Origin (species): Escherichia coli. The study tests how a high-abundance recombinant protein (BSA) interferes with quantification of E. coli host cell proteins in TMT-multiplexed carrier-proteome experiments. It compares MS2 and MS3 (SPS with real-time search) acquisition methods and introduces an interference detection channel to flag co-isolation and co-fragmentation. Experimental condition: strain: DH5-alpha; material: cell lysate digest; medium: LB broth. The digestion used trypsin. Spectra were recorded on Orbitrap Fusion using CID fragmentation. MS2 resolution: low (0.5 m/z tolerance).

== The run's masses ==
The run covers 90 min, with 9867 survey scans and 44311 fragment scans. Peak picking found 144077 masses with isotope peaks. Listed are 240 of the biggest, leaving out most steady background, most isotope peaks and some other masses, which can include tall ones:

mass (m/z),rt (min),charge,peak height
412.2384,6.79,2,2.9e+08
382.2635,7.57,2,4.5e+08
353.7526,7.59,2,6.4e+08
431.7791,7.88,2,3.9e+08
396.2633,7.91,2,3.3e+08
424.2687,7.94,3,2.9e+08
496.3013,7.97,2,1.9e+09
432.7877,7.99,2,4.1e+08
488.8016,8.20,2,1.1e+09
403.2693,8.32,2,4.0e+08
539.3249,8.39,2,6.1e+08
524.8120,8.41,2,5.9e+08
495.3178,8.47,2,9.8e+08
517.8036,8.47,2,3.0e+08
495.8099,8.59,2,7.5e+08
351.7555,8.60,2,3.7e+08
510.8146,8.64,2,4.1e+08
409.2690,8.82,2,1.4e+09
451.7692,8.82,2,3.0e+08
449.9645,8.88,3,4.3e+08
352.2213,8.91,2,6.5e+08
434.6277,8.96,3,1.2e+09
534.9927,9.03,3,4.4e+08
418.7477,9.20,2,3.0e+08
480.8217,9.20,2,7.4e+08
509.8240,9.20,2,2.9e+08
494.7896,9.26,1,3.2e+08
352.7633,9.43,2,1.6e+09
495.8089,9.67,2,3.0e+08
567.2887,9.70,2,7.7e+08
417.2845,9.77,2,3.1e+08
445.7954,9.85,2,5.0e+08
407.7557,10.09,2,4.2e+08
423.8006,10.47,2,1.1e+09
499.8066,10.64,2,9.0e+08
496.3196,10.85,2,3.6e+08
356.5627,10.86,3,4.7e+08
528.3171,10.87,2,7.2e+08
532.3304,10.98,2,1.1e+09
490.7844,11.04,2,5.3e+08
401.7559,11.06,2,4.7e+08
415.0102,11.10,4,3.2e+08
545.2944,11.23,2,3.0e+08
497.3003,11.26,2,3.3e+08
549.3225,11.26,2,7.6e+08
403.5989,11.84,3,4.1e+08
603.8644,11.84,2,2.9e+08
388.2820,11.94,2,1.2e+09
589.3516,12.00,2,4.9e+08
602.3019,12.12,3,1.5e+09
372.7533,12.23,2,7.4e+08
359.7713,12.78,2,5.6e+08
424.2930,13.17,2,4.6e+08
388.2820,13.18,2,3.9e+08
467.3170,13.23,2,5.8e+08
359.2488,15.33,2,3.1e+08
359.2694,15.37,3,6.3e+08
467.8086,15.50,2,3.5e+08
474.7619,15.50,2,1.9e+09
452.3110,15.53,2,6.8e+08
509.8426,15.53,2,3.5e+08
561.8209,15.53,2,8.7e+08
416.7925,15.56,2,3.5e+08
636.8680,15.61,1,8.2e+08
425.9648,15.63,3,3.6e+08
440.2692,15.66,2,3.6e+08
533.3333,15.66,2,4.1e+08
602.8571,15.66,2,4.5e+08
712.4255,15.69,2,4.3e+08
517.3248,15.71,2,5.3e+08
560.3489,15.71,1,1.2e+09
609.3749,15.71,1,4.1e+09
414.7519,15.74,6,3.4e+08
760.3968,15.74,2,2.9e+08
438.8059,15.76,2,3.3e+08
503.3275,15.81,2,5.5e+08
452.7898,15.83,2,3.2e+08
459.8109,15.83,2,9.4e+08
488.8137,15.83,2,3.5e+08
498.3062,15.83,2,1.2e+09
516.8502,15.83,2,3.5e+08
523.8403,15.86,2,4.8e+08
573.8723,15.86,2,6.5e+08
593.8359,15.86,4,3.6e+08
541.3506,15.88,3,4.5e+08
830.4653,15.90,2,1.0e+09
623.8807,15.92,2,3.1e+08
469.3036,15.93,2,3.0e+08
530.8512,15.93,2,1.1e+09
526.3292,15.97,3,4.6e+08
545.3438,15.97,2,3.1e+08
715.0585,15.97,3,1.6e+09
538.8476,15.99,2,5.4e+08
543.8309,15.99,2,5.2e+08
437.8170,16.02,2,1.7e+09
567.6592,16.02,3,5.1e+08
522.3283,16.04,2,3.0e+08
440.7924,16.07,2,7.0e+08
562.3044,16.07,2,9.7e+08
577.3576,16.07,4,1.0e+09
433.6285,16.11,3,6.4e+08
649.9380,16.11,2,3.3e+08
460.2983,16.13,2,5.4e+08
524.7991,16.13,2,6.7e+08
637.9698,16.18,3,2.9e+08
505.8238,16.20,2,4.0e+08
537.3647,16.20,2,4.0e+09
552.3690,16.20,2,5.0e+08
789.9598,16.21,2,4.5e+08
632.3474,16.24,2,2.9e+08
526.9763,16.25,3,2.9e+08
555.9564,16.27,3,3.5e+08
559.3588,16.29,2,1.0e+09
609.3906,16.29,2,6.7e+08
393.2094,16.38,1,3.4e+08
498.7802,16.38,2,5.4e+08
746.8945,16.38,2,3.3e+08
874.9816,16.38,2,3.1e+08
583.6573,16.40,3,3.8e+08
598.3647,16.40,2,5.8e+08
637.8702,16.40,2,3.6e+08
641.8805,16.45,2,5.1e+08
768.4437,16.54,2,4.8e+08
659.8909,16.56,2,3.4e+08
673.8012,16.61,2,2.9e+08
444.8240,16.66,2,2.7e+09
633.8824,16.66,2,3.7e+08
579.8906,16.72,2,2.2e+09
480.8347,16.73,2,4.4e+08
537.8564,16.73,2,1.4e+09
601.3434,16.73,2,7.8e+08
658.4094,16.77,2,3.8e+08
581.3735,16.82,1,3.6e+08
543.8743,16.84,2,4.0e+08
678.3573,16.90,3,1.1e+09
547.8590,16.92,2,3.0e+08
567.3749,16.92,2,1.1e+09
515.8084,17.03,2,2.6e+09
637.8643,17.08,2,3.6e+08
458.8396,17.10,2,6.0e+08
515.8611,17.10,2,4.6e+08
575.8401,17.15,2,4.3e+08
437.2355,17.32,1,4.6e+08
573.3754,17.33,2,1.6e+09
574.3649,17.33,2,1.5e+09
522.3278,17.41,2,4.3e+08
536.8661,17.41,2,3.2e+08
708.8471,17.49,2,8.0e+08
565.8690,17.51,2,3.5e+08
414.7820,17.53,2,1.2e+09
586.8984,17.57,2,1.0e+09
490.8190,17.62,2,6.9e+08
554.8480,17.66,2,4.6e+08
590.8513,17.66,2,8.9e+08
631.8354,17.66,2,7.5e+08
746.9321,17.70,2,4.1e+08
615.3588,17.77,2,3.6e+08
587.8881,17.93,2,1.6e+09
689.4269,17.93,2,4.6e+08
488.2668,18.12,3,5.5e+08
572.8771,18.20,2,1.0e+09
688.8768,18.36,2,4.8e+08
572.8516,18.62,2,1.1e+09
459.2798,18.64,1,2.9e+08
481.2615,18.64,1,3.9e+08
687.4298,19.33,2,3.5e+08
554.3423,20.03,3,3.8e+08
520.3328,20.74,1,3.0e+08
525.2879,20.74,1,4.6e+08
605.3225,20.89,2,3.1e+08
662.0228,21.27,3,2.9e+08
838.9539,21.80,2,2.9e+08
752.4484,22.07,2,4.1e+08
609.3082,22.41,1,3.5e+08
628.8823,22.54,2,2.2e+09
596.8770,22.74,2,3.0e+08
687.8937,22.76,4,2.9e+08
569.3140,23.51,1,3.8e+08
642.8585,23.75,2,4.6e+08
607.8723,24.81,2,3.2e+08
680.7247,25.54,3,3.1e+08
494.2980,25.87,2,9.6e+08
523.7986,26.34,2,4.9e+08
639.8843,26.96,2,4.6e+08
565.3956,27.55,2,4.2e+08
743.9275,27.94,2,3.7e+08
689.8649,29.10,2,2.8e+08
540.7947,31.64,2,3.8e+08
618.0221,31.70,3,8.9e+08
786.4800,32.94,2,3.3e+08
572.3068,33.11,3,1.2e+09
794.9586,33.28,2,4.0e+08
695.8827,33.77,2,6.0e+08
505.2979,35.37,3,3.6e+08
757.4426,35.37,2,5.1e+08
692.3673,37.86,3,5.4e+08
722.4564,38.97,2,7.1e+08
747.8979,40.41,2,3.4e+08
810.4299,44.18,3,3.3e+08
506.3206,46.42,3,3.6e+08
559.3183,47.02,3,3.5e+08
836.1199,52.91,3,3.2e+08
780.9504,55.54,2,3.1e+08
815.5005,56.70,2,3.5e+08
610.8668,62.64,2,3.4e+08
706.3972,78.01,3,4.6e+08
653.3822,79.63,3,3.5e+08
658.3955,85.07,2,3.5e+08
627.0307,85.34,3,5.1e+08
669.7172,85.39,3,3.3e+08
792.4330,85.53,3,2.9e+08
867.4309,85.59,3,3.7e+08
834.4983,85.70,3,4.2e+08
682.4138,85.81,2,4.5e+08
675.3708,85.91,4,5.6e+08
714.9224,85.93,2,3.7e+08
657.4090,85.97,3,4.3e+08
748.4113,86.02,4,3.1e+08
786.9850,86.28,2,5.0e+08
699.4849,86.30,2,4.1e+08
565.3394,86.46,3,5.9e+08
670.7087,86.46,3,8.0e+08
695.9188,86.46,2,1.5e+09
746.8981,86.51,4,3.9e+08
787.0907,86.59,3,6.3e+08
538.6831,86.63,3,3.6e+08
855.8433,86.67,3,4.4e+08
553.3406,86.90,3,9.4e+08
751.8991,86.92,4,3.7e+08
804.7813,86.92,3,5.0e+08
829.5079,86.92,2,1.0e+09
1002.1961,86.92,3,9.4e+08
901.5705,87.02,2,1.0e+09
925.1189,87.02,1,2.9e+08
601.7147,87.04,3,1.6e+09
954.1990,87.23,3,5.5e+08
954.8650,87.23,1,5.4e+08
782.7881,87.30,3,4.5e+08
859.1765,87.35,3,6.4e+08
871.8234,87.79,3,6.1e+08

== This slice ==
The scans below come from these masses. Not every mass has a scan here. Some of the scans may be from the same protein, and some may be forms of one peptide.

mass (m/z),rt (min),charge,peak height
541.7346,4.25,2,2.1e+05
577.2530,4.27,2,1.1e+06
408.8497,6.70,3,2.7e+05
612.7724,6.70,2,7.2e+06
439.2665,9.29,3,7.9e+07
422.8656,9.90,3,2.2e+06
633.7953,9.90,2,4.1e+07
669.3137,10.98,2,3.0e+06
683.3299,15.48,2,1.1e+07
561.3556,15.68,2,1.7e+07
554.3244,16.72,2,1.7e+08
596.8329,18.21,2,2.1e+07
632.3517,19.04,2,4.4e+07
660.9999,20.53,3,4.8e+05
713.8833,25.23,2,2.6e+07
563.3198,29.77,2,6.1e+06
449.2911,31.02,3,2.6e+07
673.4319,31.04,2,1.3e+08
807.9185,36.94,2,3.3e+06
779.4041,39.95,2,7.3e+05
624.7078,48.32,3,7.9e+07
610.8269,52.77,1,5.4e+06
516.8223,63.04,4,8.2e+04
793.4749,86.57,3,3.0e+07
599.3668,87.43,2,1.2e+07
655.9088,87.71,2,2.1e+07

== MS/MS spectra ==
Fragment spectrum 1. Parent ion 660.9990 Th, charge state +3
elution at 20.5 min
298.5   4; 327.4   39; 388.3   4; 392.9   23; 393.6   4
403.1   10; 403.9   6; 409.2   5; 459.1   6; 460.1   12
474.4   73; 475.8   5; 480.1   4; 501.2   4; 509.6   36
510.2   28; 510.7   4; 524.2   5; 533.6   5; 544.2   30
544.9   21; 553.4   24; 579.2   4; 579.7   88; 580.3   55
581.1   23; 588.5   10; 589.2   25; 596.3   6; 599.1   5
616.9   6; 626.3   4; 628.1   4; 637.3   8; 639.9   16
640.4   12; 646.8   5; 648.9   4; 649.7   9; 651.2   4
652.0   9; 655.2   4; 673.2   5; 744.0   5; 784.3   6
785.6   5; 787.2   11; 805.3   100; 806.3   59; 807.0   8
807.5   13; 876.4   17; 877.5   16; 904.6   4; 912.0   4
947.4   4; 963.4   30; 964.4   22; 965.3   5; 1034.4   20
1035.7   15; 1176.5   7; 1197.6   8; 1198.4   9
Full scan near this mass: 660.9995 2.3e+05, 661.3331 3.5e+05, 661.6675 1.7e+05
ID: [TMT6plex]-GTAHGMYASAPALDFSR [near certain]
From: D-tagatose-1,6-bisphosphate aldolase subunit GatY (gatY, P0C8J6)
Explained peaks:
y3 409.2
y4 524.2
y7 805.3
y7++ 403.1
y8 876.4
y9 963.4
y10 1034.4
y11 1197.6
b2 388.3
b3 459.1
b4 596.3
b5++ 327.4
b6 784.3
b6++ 392.9
b7 947.4
b7++ 474.4
b8++ 509.6
b9++ 553.4
b10 1176.5
b10++ 589.2
b9-H2O++ 544.2
b10-H2O++ 579.7
y7 isotope 806.3
y9 isotope 964.4

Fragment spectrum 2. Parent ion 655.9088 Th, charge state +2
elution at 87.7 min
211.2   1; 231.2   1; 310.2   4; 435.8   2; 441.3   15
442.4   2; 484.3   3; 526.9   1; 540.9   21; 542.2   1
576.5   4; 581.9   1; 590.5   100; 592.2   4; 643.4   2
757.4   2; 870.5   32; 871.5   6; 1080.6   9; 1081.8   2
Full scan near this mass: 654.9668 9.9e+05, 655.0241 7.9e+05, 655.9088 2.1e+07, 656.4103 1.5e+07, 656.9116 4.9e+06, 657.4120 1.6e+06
ID: [TMT6plex]-QWVNLPLVL [near certain]
From: D-tagatose-1,6-bisphosphate aldolase subunit GatY (gatY, P0C8J6)
Explained peaks:
y2 231.2
y4 441.3
b3 643.4
b4 757.4
b5 870.5
b7 1080.6
y4 isotope 442.4
b5 isotope 871.5
b7 isotope 1081.8

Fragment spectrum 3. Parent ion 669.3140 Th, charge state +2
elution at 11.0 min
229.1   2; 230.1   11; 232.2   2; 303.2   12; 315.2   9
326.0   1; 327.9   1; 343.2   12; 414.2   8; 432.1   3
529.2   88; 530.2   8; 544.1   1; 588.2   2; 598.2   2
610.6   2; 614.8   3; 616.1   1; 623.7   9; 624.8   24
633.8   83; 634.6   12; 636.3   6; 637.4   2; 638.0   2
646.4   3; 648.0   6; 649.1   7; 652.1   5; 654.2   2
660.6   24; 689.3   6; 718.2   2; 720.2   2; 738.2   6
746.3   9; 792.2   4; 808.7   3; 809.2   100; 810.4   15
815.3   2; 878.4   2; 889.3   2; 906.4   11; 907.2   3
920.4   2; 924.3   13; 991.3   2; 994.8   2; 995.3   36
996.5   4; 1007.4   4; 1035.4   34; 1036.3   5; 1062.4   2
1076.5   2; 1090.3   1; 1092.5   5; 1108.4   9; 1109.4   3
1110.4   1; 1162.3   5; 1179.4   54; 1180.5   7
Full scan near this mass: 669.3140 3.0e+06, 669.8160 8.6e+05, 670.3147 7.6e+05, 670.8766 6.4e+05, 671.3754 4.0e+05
ID: [TMT6plex]-IADC[Carbamidomethyl]GC[Carbamidomethyl]EGRA [near certain]
From: D-tagatose-1,6-bisphosphate aldolase subunit GatY (gatY, P0C8J6)
Explained peaks:
y3 303.2
y4 432.1
y6 649.1
y7 809.2
y8 924.3
y9 995.3
b1 343.2
b2 414.2
b3 529.2
b4 689.3
b5 746.3
b6 906.4
b7 1035.4
b8 1092.5
b9++ 624.8
y7-NH3 792.2
a1 315.2
a6 878.4
a7 1007.4
b3 isotope 530.2
y7 isotope 810.4
y9 isotope 996.5
b7 isotope 1036.3

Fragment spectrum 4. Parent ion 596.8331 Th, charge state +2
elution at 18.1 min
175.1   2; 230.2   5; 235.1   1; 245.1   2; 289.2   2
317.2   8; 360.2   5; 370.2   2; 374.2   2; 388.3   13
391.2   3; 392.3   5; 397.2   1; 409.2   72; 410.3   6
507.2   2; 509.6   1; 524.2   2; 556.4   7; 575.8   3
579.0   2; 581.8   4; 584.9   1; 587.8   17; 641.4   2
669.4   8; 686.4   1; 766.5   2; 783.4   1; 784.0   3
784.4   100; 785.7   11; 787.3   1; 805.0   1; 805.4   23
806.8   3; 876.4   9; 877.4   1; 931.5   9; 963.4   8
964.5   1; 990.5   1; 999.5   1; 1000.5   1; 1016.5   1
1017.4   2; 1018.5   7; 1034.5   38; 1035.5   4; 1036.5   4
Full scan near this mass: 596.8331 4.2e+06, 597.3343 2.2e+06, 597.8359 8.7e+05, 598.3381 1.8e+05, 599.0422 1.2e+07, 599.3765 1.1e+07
Relative to scan 1, this peptide measures about 788.32 Da lighter. Shared peaks include scan 1's y3, y7 and y8. Shifted by that mass: that scan's b10 to 388.3 (b2 here), y9 to 175.1 (y1 here).
ID: [TMT6plex]-SAPALDFSR [near certain]
From: D-tagatose-1,6-bisphosphate aldolase subunit GatY (gatY, P0C8J6)
Explained peaks:
y1 175.1
y3 409.2
y7 805.4
y8 876.4
b1 317.2
b2 388.3
b4 556.4
b5 669.4
b6 784.4
b7 931.5
b8 1018.5
y2-NH3 245.1
y3-H2O 391.2
y3-NH3 392.3
a1 289.2
a2 360.2
p-H2O++ 587.8
y3 isotope 410.3
y8 isotope 877.4

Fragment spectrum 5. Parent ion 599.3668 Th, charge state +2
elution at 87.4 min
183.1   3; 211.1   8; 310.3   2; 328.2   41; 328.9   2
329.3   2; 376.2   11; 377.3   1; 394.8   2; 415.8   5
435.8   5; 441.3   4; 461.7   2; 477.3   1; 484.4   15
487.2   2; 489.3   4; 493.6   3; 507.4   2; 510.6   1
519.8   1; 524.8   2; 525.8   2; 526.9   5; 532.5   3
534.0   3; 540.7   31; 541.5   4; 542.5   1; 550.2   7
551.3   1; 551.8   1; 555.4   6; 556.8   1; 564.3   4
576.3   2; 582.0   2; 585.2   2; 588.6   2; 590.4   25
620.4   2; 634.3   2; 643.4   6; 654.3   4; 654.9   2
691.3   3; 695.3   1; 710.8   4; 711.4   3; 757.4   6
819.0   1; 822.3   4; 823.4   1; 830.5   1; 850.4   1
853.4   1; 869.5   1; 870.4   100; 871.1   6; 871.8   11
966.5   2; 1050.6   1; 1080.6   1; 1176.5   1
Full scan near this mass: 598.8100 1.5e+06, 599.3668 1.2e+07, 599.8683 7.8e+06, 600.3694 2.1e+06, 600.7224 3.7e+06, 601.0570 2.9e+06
Relative to scan 2, this peptide measures about 113.08 Da lighter. Recurring here: scan 2's b3, b4, b5 and b7. Shifted by that mass: scan 2's y4 to 328.2 (y3 here).
ID: [TMT6plex]-QWVNLPLV [near certain]
From: D-tagatose-1,6-bisphosphate aldolase subunit GatY (gatY, P0C8J6)
Explained peaks:
y3 328.2
y4 441.3
y5 555.4
y6 654.3
b3 643.4
b4 757.4
b5 870.4
b7 1080.6
p-H2O++ 590.4

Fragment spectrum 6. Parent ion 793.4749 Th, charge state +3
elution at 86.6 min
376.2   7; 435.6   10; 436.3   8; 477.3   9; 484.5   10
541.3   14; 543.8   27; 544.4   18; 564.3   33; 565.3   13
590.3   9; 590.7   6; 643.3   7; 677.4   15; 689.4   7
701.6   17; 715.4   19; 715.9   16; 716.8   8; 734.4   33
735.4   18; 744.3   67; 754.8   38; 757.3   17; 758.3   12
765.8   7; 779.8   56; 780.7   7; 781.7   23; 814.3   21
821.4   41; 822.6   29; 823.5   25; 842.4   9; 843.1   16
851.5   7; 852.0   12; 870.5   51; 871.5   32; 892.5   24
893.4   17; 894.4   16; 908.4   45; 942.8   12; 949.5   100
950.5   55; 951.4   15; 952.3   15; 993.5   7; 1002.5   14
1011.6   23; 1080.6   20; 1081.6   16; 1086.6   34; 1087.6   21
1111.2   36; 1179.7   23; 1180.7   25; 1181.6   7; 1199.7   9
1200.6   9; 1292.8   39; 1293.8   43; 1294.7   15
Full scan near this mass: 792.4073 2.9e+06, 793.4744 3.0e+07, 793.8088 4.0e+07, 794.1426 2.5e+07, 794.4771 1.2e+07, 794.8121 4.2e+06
Against scan 2, the neutral mass is about 1067.60 Da heavier. Shared peaks include that scan's b3, b4, b5 and b7.
ID: [TMT6plex]-QWVNLPLVLHGASGLSTK[TMT6plex] [near certain]
From: D-tagatose-1,6-bisphosphate aldolase subunit GatY (gatY, P0C8J6)
Explained peaks:
y1 376.2
y2 477.3
y3 564.3
y4 677.4
y5 734.4
y6 821.4
y7 892.5
y8 949.5
y9 1086.6
y9++ 543.8
y10 1199.7
y13++ 754.8
b3 643.3
b4 757.3
b5 870.5
b7 1080.6
b8 1179.7
b9 1292.8
b10++ 715.4
b11++ 744.3
b12++ 779.8
b14++ 851.5
b15++ 908.4
b14-H2O++ or a5 842.4
y3 isotope 565.3
y5 isotope 735.4
b5 isotope 871.5
y7 isotope 893.4
y8 isotope 950.5
b7 isotope 1081.6
y9 isotope 1087.6
y10 isotope 1200.6

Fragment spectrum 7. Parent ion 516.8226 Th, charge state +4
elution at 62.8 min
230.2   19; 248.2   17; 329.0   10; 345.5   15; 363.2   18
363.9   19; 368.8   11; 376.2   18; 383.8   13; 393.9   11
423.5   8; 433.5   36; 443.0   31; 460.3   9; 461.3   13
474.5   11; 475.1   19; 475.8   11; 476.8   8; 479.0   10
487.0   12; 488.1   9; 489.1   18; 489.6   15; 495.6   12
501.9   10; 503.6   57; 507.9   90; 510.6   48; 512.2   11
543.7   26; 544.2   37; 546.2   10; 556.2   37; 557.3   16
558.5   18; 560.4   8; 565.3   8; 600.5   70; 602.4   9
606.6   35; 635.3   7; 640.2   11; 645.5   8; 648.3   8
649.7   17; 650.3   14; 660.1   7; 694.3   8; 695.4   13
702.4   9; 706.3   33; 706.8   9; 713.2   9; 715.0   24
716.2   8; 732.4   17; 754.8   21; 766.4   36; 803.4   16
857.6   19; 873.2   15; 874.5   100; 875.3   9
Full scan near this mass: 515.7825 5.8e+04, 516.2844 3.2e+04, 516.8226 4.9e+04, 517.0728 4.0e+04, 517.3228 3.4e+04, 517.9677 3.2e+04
Against scan 6, the neutral mass is about 314.14 Da lighter. Shared peaks include that scan's y1, y9++ and y13++. Moved by the same mass, divided by the ion's charge: scan 6's b3 to 329.0 (b1 here), b4 to 443.0 (b2 here), b5 to 556.2 (b3 here), b7 to 766.4 (b5 here), b10++ to 558.5 (b8++ here).
ID: [TMT6plex]-VNLPLVLHGASGLSTK[TMT6plex] [near certain]
From: D-tagatose-1,6-bisphosphate aldolase subunit GatY (gatY, P0C8J6)
Explained peaks:
y1 376.2
y8++ 475.1
y9++ 544.2
y10++ 600.5
y11++ 649.7
y12++ 706.3
y13++ 754.8
y13+++ 503.6
b1 329.0
b2 443.0
b3 556.2
b5 766.4
b8++ 558.5
b12++ 694.3
b4-H2O 635.3
b3 isotope 557.3

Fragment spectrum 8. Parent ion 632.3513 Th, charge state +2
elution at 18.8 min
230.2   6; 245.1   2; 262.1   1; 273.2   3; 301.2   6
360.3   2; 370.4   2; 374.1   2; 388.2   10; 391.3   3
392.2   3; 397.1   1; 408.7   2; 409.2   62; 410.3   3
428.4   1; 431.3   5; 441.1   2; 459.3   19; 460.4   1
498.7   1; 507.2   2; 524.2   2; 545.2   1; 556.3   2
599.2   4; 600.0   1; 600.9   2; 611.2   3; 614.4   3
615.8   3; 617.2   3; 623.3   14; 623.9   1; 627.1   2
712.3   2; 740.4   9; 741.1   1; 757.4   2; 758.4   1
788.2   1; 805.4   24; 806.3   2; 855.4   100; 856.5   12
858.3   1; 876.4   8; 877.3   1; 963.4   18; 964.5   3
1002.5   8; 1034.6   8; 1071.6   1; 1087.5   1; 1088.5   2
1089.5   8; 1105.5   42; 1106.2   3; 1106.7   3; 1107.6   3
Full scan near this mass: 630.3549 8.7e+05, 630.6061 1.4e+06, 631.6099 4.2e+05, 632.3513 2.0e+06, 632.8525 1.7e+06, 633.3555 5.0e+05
Relative to scan 4, the neutral mass is about 71.04 Da heavier. The peaks in common include that scan's y3, y7 and y8. Moved by the same mass: that scan's b1 to 388.2 (b2 here), b2 to 459.3 (b3 here), b5 to 740.4 (b6 here), b6 to 855.4 (b7 here), b7 to 1002.5 (b8 here).
ID: [TMT6plex]-ASAPALDFSR [near certain]
From: D-tagatose-1,6-bisphosphate aldolase subunit GatY (gatY, P0C8J6)
Explained peaks:
y3 409.2
y4 524.2
y7 805.4
y8 876.4
y9 963.4
b1 301.2
b2 388.2
b3 459.3
b6 740.4
b7 855.4
b8 1002.5
b9 1089.5
y3-H2O 391.3
a1 273.2
a3 431.3
p-H2O++ 623.3
y3 isotope 410.3
b3 isotope 460.4
y7 isotope 806.3
b7 isotope 856.5
y8 isotope 877.3
y9 isotope 964.5

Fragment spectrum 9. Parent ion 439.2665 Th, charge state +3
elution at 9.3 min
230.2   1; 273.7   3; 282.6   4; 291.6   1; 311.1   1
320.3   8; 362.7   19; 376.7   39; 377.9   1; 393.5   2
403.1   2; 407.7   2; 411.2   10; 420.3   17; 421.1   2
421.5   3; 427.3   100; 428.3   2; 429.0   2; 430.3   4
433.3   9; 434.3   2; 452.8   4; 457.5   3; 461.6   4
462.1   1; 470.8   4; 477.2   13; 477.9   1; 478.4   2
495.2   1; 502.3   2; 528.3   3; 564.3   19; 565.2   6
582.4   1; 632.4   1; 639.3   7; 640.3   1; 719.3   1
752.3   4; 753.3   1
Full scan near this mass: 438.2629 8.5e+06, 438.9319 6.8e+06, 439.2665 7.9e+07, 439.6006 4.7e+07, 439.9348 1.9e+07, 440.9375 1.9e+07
Against scan 6, this peptide measures about 1062.63 Da lighter. Shared peaks include that scan's y3. Shifted by that mass, divided by the ion's charge: that scan's b14++ to 320.3 (b5++ here), b15++ to 376.7 (b6++ here).
ID: [TMT6plex]-HGASGLSTK[TMT6plex] [near certain]
From: D-tagatose-1,6-bisphosphate aldolase subunit GatY (gatY, P0C8J6)
Explained peaks:
y3 564.3
b5 639.3
b5++ 320.3
b6 752.3
b6++ 376.7
b7++ 420.3
b8++ 470.8
y6++ or b7-H2O++ 411.2
y2 or b3-H2O 477.2
p-H2O+++ 433.3
y3 isotope 565.2
b5 isotope 640.3
b6 isotope 753.3

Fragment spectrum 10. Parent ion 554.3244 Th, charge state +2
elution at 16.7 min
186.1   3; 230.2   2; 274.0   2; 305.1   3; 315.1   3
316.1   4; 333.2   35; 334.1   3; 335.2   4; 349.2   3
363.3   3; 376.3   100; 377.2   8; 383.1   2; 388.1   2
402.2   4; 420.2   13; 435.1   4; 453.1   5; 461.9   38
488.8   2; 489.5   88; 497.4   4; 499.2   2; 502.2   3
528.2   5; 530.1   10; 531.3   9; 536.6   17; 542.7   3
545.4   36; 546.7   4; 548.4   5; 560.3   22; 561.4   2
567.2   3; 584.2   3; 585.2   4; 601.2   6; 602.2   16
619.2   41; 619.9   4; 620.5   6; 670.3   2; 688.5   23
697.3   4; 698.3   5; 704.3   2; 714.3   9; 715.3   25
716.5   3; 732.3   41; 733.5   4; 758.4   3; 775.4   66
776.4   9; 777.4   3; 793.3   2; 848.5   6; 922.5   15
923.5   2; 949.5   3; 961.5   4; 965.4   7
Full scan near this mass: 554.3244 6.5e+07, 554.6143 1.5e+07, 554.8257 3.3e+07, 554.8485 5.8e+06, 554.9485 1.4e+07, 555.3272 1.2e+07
ID: NAFSQALK[TMT6plex] [near certain]
From: D-tagatose-1,6-bisphosphate aldolase subunit GatY (gatY, P0C8J6)
Explained peaks:
y1 376.3
y2 489.5
y3 560.3
y4 688.5
y5 775.4
y6 922.5
y6++ 461.9
b2 186.1
b3 333.2
b4 420.2
b6 619.2
b7 732.3
y5-NH3 758.4
b3-H2O 315.1
b3-NH3 316.1
b4-H2O 402.2
b5-H2O 530.1
b6-H2O 601.2
b6-NH3 602.2
b7-H2O 714.3
b7-NH3 715.3
a3 305.1
p-H2O++ 545.4
y1 isotope 377.2
y3 isotope 561.4
b7-NH3 isotope 716.5
b7 isotope 733.5
y5 isotope 776.4
y6 isotope 923.5

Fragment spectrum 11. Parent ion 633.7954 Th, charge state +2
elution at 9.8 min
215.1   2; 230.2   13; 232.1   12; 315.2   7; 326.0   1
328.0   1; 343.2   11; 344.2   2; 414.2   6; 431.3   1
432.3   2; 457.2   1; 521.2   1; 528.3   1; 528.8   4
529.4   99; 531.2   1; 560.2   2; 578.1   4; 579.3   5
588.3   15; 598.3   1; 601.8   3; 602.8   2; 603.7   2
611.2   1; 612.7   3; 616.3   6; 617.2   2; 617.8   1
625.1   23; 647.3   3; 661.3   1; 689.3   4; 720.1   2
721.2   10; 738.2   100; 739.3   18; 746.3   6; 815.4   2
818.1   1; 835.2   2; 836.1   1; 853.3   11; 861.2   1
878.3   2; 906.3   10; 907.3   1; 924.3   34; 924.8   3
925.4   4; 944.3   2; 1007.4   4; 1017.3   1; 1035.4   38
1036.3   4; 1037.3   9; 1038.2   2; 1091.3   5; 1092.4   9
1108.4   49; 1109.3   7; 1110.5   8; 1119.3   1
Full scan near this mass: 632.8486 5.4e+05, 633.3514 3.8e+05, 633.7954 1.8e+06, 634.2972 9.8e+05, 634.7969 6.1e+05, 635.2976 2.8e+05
Against scan 3, the neutral mass is about 71.04 Da lighter. The peaks in common include that scan's b1, b2, b3, b4, b5, b6, b7 and b8. Shifted by that mass: that scan's y3 to 232.1 (y2 here), y6 to 578.1 (y5 here), y7 to 738.2 (y6 here), y8 to 853.3 (y7 here), y9 to 924.3 (y8 here).
ID: [TMT6plex]-IADC[Carbamidomethyl]GC[Carbamidomethyl]EGR [near certain]
From: D-tagatose-1,6-bisphosphate aldolase subunit GatY (gatY, P0C8J6)
Explained peaks:
y2 232.1
y5 578.1
y6 738.2
y7 853.3
y8 924.3
b1 343.2
b2 414.2
b3 529.4
b4 689.3
b5 746.3
b6 906.3
b7 1035.4
b8 1092.4
y6-H2O 720.1
y6-NH3 721.2
a1 315.2
a7 1007.4
p-H2O++ 625.1
y6 isotope 739.3
b7 isotope 1036.3

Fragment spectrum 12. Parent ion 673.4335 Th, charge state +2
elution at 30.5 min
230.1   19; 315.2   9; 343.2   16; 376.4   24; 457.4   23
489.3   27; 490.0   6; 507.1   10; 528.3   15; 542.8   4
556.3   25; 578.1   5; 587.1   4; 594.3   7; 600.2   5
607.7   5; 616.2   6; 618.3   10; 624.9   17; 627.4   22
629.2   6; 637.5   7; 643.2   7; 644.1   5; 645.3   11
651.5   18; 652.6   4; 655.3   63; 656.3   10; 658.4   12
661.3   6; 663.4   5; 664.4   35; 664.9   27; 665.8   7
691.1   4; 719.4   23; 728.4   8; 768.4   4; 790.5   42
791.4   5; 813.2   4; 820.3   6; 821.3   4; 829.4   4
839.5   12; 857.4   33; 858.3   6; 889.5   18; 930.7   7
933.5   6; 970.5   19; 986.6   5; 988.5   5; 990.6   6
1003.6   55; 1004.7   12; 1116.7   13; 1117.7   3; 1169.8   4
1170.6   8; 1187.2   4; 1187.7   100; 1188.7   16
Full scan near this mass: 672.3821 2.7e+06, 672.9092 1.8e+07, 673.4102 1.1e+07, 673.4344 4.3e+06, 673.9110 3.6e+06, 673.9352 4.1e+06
ID: [TMT6plex]-INVATELK[TMT6plex] [near certain]
From: D-tagatose-1,6-bisphosphate aldolase subunit GatY (gatY, P0C8J6)
Explained peaks:
y1 376.4
y2 489.3
y3 618.3
y4 719.4
y5 790.5
y6 889.5
y7 1003.6
b1 343.2
b2 457.4
b3 556.3
b4 627.4
b5 728.4
b6 857.4
b7 970.5
y7-NH3 986.6
b6-H2O 839.5
a1 315.2
a3 528.3
a6 829.4
p-H2O++ 664.4
y5 isotope 791.4
b6 isotope 858.3
y7 isotope 1004.7

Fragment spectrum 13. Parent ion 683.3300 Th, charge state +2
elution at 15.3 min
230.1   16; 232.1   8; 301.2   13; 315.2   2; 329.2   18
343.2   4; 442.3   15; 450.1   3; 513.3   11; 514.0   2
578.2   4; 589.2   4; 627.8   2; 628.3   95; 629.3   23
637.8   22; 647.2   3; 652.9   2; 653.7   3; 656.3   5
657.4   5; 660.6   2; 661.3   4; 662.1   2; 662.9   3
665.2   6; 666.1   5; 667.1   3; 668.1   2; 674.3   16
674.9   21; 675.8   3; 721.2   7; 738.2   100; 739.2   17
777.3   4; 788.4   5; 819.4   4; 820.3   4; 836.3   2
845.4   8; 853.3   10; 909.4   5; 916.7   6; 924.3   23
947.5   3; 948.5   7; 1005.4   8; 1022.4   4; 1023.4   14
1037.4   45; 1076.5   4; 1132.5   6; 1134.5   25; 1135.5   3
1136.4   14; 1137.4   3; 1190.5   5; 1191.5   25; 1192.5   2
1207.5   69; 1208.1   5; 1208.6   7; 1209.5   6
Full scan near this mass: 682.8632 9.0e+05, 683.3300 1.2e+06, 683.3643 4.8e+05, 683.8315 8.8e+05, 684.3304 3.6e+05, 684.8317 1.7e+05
Compared with scan 11, this peptide measures about 99.07 Da heavier. Recurring here: scan 11's y2, y5, y6, y7 and y8. Moved by the same mass: scan 11's b1 to 442.3 (b2 here), b2 to 513.3 (b3 here), b3 to 628.3 (b4 here), b4 to 788.4 (b5 here), b5 to 845.4 (b6 here).
ID: [TMT6plex]-VIADC[Carbamidomethyl]GC[Carbamidomethyl]EGR [near certain]
From: D-tagatose-1,6-bisphosphate aldolase subunit GatY (gatY, P0C8J6)
Explained peaks:
y2 232.1
y5 578.2
y6 738.2
y7 853.3
y8 924.3
y9 1037.4
b1 329.2
b2 442.3
b3 513.3
b4 628.3
b5 788.4
b6 845.4
b7 1005.4
b8 1134.5
b9 1191.5
y3-H2O 343.2
y6-NH3 721.2
y7-NH3 836.3
a1 301.2
p-H2O++ 674.3
b4 isotope 629.3
y6 isotope 739.2
b8 isotope 1135.5
b9 isotope 1192.5

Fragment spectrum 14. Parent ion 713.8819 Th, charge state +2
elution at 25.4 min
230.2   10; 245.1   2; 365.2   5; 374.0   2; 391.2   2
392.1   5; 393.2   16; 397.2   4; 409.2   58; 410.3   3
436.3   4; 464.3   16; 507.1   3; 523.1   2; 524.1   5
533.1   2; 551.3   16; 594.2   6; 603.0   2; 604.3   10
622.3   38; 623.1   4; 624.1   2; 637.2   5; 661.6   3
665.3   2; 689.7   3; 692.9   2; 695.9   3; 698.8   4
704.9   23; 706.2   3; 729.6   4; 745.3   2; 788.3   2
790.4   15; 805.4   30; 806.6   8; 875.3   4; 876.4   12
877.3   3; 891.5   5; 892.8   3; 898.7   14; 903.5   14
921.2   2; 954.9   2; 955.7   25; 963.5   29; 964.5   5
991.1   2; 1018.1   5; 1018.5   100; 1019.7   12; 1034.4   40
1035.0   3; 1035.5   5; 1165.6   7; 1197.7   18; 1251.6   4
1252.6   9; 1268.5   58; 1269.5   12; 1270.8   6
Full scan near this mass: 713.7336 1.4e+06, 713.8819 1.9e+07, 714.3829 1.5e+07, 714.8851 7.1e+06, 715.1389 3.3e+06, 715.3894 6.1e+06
Against scan 8, this peptide measures about 163.06 Da heavier. Shared peaks include scan 8's y3, y4, y7, y8 and y9. Moved by the same mass: scan 8's b1 to 464.3 (b2 here), b2 to 551.3 (b3 here), b3 to 622.3 (b4 here), b6 to 903.5 (b7 here), b7 to 1018.5 (b8 here).
ID: [TMT6plex]-YASAPALDFSR [near certain]
From: D-tagatose-1,6-bisphosphate aldolase subunit GatY (gatY, P0C8J6)
Explained peaks:
y3 409.2
y4 524.1
y5 637.2
y7 805.4
y8 876.4
y9 963.5
y10 1034.4
b1 393.2
b2 464.3
b3 551.3
b4 622.3
b6 790.4
b7 903.5
b8 1018.5
b9 1165.6
b10 1252.6
y2-NH3 245.1
y3-H2O 391.2
y3-NH3 392.1
y4-NH3 507.1
b4-H2O 604.3
a1 365.2
a2 436.3
a4 594.2
p-H2O++ 704.9
y3 isotope 410.3
b4 isotope 623.1
y7 isotope 806.6
y8 isotope 877.3
y9 isotope 964.5
b8 isotope 1019.7

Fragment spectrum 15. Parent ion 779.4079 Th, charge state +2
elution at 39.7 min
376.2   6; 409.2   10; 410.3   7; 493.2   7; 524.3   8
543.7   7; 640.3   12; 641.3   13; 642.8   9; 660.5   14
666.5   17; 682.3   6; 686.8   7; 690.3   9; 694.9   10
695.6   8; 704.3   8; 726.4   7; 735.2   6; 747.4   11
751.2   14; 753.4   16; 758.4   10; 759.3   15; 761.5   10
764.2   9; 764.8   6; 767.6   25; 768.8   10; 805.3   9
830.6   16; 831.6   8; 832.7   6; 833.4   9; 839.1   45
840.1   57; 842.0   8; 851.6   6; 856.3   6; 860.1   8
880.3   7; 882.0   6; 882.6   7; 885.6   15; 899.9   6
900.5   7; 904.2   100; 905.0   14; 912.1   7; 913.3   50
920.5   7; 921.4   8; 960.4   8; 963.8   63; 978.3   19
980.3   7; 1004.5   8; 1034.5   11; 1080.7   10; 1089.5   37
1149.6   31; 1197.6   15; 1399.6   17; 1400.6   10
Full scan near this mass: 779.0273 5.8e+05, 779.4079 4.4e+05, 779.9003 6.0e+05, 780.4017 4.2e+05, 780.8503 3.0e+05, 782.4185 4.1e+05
Against scan 14, this peptide measures about 131.05 Da heavier. Recurring here: scan 14's y3 and y7. Moved by the same mass: that scan's b3 to 682.3 (b4 here), b4 to 753.4 (b5 here), b6 to 921.4 (b7 here), b8 to 1149.6 (b9 here).
ID: [TMT6plex]-MYASAPALDFSR [near certain]
From: D-tagatose-1,6-bisphosphate aldolase subunit GatY (gatY, P0C8J6)
Explained peaks:
y3 409.2
y7 805.3
y11 1197.6
b4 682.3
b5 753.4
b7 921.4
b9 1149.6
y6-H2O 690.3
b5-H2O 735.2
b2 or y4 524.3
y10 or b8 1034.5

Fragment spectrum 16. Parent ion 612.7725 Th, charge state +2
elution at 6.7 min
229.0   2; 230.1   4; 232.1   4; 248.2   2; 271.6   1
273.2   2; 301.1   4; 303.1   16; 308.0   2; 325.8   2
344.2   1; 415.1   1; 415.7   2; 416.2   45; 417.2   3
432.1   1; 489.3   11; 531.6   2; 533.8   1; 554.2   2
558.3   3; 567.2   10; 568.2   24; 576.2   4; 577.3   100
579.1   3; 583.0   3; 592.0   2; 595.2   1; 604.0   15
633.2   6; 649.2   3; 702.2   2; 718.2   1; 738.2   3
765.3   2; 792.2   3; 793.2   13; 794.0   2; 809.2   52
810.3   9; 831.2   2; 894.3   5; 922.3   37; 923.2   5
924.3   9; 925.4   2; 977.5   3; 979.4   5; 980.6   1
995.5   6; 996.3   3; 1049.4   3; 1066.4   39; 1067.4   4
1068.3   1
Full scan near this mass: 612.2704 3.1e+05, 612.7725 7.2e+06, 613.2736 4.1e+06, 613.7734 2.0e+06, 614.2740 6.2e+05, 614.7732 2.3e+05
Against scan 3, the neutral mass is about 113.08 Da lighter. The peaks in common include scan 3's y3, y6, y7 and y8. Moved by the same mass: that scan's b2 to 301.1 (b1 here), b3 to 416.2 (b2 here), b4 to 576.2 (b3 here), b5 to 633.2 (b4 here), b6 to 793.2 (b5 here).
ID: [TMT6plex]-ADC[Carbamidomethyl]GC[Carbamidomethyl]EGRA [near certain]
From: D-tagatose-1,6-bisphosphate aldolase subunit GatY (gatY, P0C8J6)
Explained peaks:
y3 303.1
y6 649.2
y7 809.2
y8 924.3
b1 301.1
b2 416.2
b3 576.2
b4 633.2
b5 793.2
b6 922.3
b7 979.4
b8++ 568.2
y7-NH3 792.2
b3-H2O 558.3
a6 894.3
p-H2O++ 604.0
b2 isotope 417.2
y7 isotope 810.3
b6 isotope 923.2
y8 isotope 925.4
b7 isotope 980.6

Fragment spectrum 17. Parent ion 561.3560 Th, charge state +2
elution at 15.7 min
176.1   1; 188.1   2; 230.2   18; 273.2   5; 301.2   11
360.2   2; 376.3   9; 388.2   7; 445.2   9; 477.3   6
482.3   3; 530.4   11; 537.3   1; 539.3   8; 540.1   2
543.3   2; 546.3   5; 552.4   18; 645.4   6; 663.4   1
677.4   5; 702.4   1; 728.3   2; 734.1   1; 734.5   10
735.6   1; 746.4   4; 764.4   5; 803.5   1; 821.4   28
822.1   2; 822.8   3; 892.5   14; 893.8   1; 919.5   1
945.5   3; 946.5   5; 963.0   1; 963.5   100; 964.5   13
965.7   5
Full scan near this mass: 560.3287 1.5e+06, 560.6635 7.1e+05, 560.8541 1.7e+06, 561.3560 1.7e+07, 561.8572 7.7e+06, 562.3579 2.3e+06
Relative to scan 6, the neutral mass is about 1256.71 Da lighter. Recurring here: scan 6's y1, y2, y4, y5 and y6.
ID: [TMT6plex]-ASGLSTK[TMT6plex] [near certain]
From: D-tagatose-1,6-bisphosphate aldolase subunit GatY (gatY, P0C8J6)
Explained peaks:
y1 376.3
y2 477.3
y4 677.4
y5 734.5
y6 821.4
b1 301.2
b2 388.2
b3 445.2
b5 645.4
b6 746.4
y3-H2O 546.3
y6-H2O 803.5
b6-H2O 728.3
a1 273.2
a2 360.2
a4 530.4
p-H2O++ 552.4
y5 isotope 735.6

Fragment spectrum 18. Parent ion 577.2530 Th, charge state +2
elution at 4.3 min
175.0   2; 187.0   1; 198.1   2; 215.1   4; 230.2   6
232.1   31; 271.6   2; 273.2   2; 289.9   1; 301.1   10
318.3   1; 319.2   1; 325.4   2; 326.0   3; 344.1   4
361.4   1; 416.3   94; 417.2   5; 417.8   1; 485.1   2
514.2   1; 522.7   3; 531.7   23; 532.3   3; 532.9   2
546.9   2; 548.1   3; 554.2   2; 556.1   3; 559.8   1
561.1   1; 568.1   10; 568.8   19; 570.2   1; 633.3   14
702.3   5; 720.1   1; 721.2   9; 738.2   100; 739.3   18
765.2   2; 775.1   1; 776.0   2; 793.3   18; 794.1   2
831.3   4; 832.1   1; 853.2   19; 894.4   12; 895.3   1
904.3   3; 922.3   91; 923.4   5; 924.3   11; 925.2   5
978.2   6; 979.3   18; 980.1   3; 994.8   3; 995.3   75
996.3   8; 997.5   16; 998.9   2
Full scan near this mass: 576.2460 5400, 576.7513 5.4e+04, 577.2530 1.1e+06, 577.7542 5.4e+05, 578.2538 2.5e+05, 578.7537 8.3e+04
Against scan 16, the neutral mass is about 71.04 Da lighter. Shared peaks include that scan's b1, b2, b4, b5, b6 and b7. Moved by the same mass: scan 16's y3 to 232.1 (y2 here), y7 to 738.2 (y6 here), y8 to 853.2 (y7 here).
ID: [TMT6plex]-ADC[Carbamidomethyl]GC[Carbamidomethyl]EGR [near certain]
From: D-tagatose-1,6-bisphosphate aldolase subunit GatY (gatY, P0C8J6)
Explained peaks:
y1 175.0
y2 232.1
y6 738.2
y7 853.2
b1 301.1
b2 416.3
b4 633.3
b5 793.3
b6 922.3
b7 979.3
y2-NH3 215.1
y3-NH3 344.1
y6-NH3 721.2
b6-H2O 904.3
a1 273.2
a3 548.1
a5 765.2
a6 894.4
p-H2O++ 568.1
b2 isotope 417.2
y6 isotope 739.3
b5 isotope 794.1
b6 isotope 923.4

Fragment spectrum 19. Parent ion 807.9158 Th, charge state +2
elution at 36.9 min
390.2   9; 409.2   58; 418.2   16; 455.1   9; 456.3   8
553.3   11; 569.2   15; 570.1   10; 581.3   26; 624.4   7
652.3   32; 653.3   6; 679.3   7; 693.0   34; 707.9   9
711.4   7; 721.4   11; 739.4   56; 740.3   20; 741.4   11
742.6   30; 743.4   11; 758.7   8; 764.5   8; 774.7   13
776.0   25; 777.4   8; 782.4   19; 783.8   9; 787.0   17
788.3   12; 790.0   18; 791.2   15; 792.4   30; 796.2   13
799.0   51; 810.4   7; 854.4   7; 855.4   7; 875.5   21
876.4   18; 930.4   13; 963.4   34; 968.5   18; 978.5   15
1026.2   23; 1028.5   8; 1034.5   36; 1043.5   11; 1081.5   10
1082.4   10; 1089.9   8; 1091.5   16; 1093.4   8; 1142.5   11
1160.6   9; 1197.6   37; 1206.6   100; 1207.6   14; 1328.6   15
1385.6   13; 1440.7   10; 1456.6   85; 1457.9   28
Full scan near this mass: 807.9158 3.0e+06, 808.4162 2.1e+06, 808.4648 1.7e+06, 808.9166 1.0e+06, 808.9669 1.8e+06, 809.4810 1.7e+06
Relative to scan 15, the neutral mass is about 57.02 Da heavier. Recurring here: that scan's y3 and y11. Shifted by that mass: scan 15's b4 to 739.4 (b5 here), b5 to 810.4 (b6 here), b7 to 978.5 (b8 here), b9 to 1206.6 (b10 here).
ID: [TMT6plex]-GMYASAPALDFSR [near certain]
From: D-tagatose-1,6-bisphosphate aldolase subunit GatY (gatY, P0C8J6)
Explained peaks:
y3 409.2
y8 876.4
y9 963.4
y10 1034.5
y11 1197.6
y12 1328.6
b2 418.2
b3 581.3
b4 652.3
b5 739.4
b6 810.4
b8 978.5
b9 1091.5
b10 1206.6
b12 1440.7
y7-NH3 788.3
b5-H2O 721.4
b6-H2O 792.4
a2 390.2
a3 553.3
a4 624.4
a5 711.4
a6 782.4
p-H2O++ 799.0
b4 isotope 653.3
b5 isotope 740.3
b10 isotope 1207.6

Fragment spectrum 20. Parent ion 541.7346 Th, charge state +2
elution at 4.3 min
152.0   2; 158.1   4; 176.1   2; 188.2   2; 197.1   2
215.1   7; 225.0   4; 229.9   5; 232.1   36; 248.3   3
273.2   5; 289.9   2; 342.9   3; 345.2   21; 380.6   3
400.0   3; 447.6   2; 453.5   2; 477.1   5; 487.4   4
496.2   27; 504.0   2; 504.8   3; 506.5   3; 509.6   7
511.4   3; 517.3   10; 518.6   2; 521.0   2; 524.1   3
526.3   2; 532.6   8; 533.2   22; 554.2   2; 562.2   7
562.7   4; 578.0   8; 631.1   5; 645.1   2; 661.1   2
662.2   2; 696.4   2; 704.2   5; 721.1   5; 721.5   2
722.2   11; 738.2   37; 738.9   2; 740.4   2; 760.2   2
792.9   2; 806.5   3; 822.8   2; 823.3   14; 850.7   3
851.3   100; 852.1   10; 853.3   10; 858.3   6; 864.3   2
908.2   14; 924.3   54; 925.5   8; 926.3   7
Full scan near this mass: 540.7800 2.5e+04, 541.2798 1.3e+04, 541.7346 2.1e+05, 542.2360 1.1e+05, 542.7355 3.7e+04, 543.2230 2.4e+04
Compared with scan 18, the neutral mass is about 71.04 Da lighter. The peaks in common include that scan's y2 and y6. Shifted by that mass: scan 18's b2 to 345.2 (b1 here), b4 to 562.2 (b3 here), b5 to 722.2 (b4 here), b6 to 851.3 (b5 here), b7 to 908.2 (b6 here).
ID: [TMT6plex]-DC[Carbamidomethyl]GC[Carbamidomethyl]EGR [near certain]
From: D-tagatose-1,6-bisphosphate aldolase subunit GatY (gatY, P0C8J6)
Explained peaks:
y2 232.1
y5 578.0
y6 738.2
b1 345.2
b3 562.2
b4 722.2
b5 851.3
b6 908.2
y1-NH3 158.1
y2-NH3 215.1
y6-NH3 721.1
b4-H2O 704.2
a2 477.1
a5 823.3
b5 isotope 852.1

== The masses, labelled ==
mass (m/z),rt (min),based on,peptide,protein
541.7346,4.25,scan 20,[TMT6plex]-DC[Carbamidomethyl]GC[Carbamidomethyl]EGR,gatY
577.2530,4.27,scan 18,[TMT6plex]-ADC[Carbamidomethyl]GC[Carbamidomethyl]EGR,gatY
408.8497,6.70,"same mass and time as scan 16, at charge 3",[TMT6plex]-ADC[Carbamidomethyl]GC[Carbamidomethyl]EGRA,gatY
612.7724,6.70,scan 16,[TMT6plex]-ADC[Carbamidomethyl]GC[Carbamidomethyl]EGRA,gatY
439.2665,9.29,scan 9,[TMT6plex]-HGASGLSTK[TMT6plex],gatY
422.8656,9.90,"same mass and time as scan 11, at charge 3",[TMT6plex]-IADC[Carbamidomethyl]GC[Carbamidomethyl]EGR,gatY
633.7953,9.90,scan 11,[TMT6plex]-IADC[Carbamidomethyl]GC[Carbamidomethyl]EGR,gatY
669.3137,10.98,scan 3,[TMT6plex]-IADC[Carbamidomethyl]GC[Carbamidomethyl]EGRA,gatY
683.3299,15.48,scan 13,[TMT6plex]-VIADC[Carbamidomethyl]GC[Carbamidomethyl]EGR,gatY
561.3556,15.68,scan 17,[TMT6plex]-ASGLSTK[TMT6plex],gatY
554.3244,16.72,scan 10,NAFSQALK[TMT6plex],gatY
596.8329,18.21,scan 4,[TMT6plex]-SAPALDFSR,gatY
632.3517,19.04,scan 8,[TMT6plex]-ASAPALDFSR,gatY
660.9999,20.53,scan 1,[TMT6plex]-GTAHGMYASAPALDFSR,gatY
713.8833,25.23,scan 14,[TMT6plex]-YASAPALDFSR,gatY
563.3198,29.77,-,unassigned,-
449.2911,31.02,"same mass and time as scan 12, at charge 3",[TMT6plex]-INVATELK[TMT6plex],gatY
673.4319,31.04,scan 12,[TMT6plex]-INVATELK[TMT6plex],gatY
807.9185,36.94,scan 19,[TMT6plex]-GMYASAPALDFSR,gatY
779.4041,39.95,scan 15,[TMT6plex]-MYASAPALDFSR,gatY
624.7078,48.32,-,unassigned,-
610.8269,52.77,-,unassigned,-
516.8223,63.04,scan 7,[TMT6plex]-VNLPLVLHGASGLSTK[TMT6plex],gatY
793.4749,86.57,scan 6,[TMT6plex]-QWVNLPLVLHGASGLSTK[TMT6plex],gatY
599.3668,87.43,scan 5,[TMT6plex]-QWVNLPLV,gatY
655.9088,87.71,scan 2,[TMT6plex]-QWVNLPLVL,gatY

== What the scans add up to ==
- Scans 1, 2, 3, 4, 5, 6, 7, 8, 9, 10, 11, 12, 13, 14, 15, 16, 17, 18, 19 and 20: 20 peptides of D-tagatose-1,6-bisphosphate aldolase subunit GatY (gatY, P0C8J6). These scans cover residues 177-193, 199-216, 229-244 and 274-284 of its 284 residues.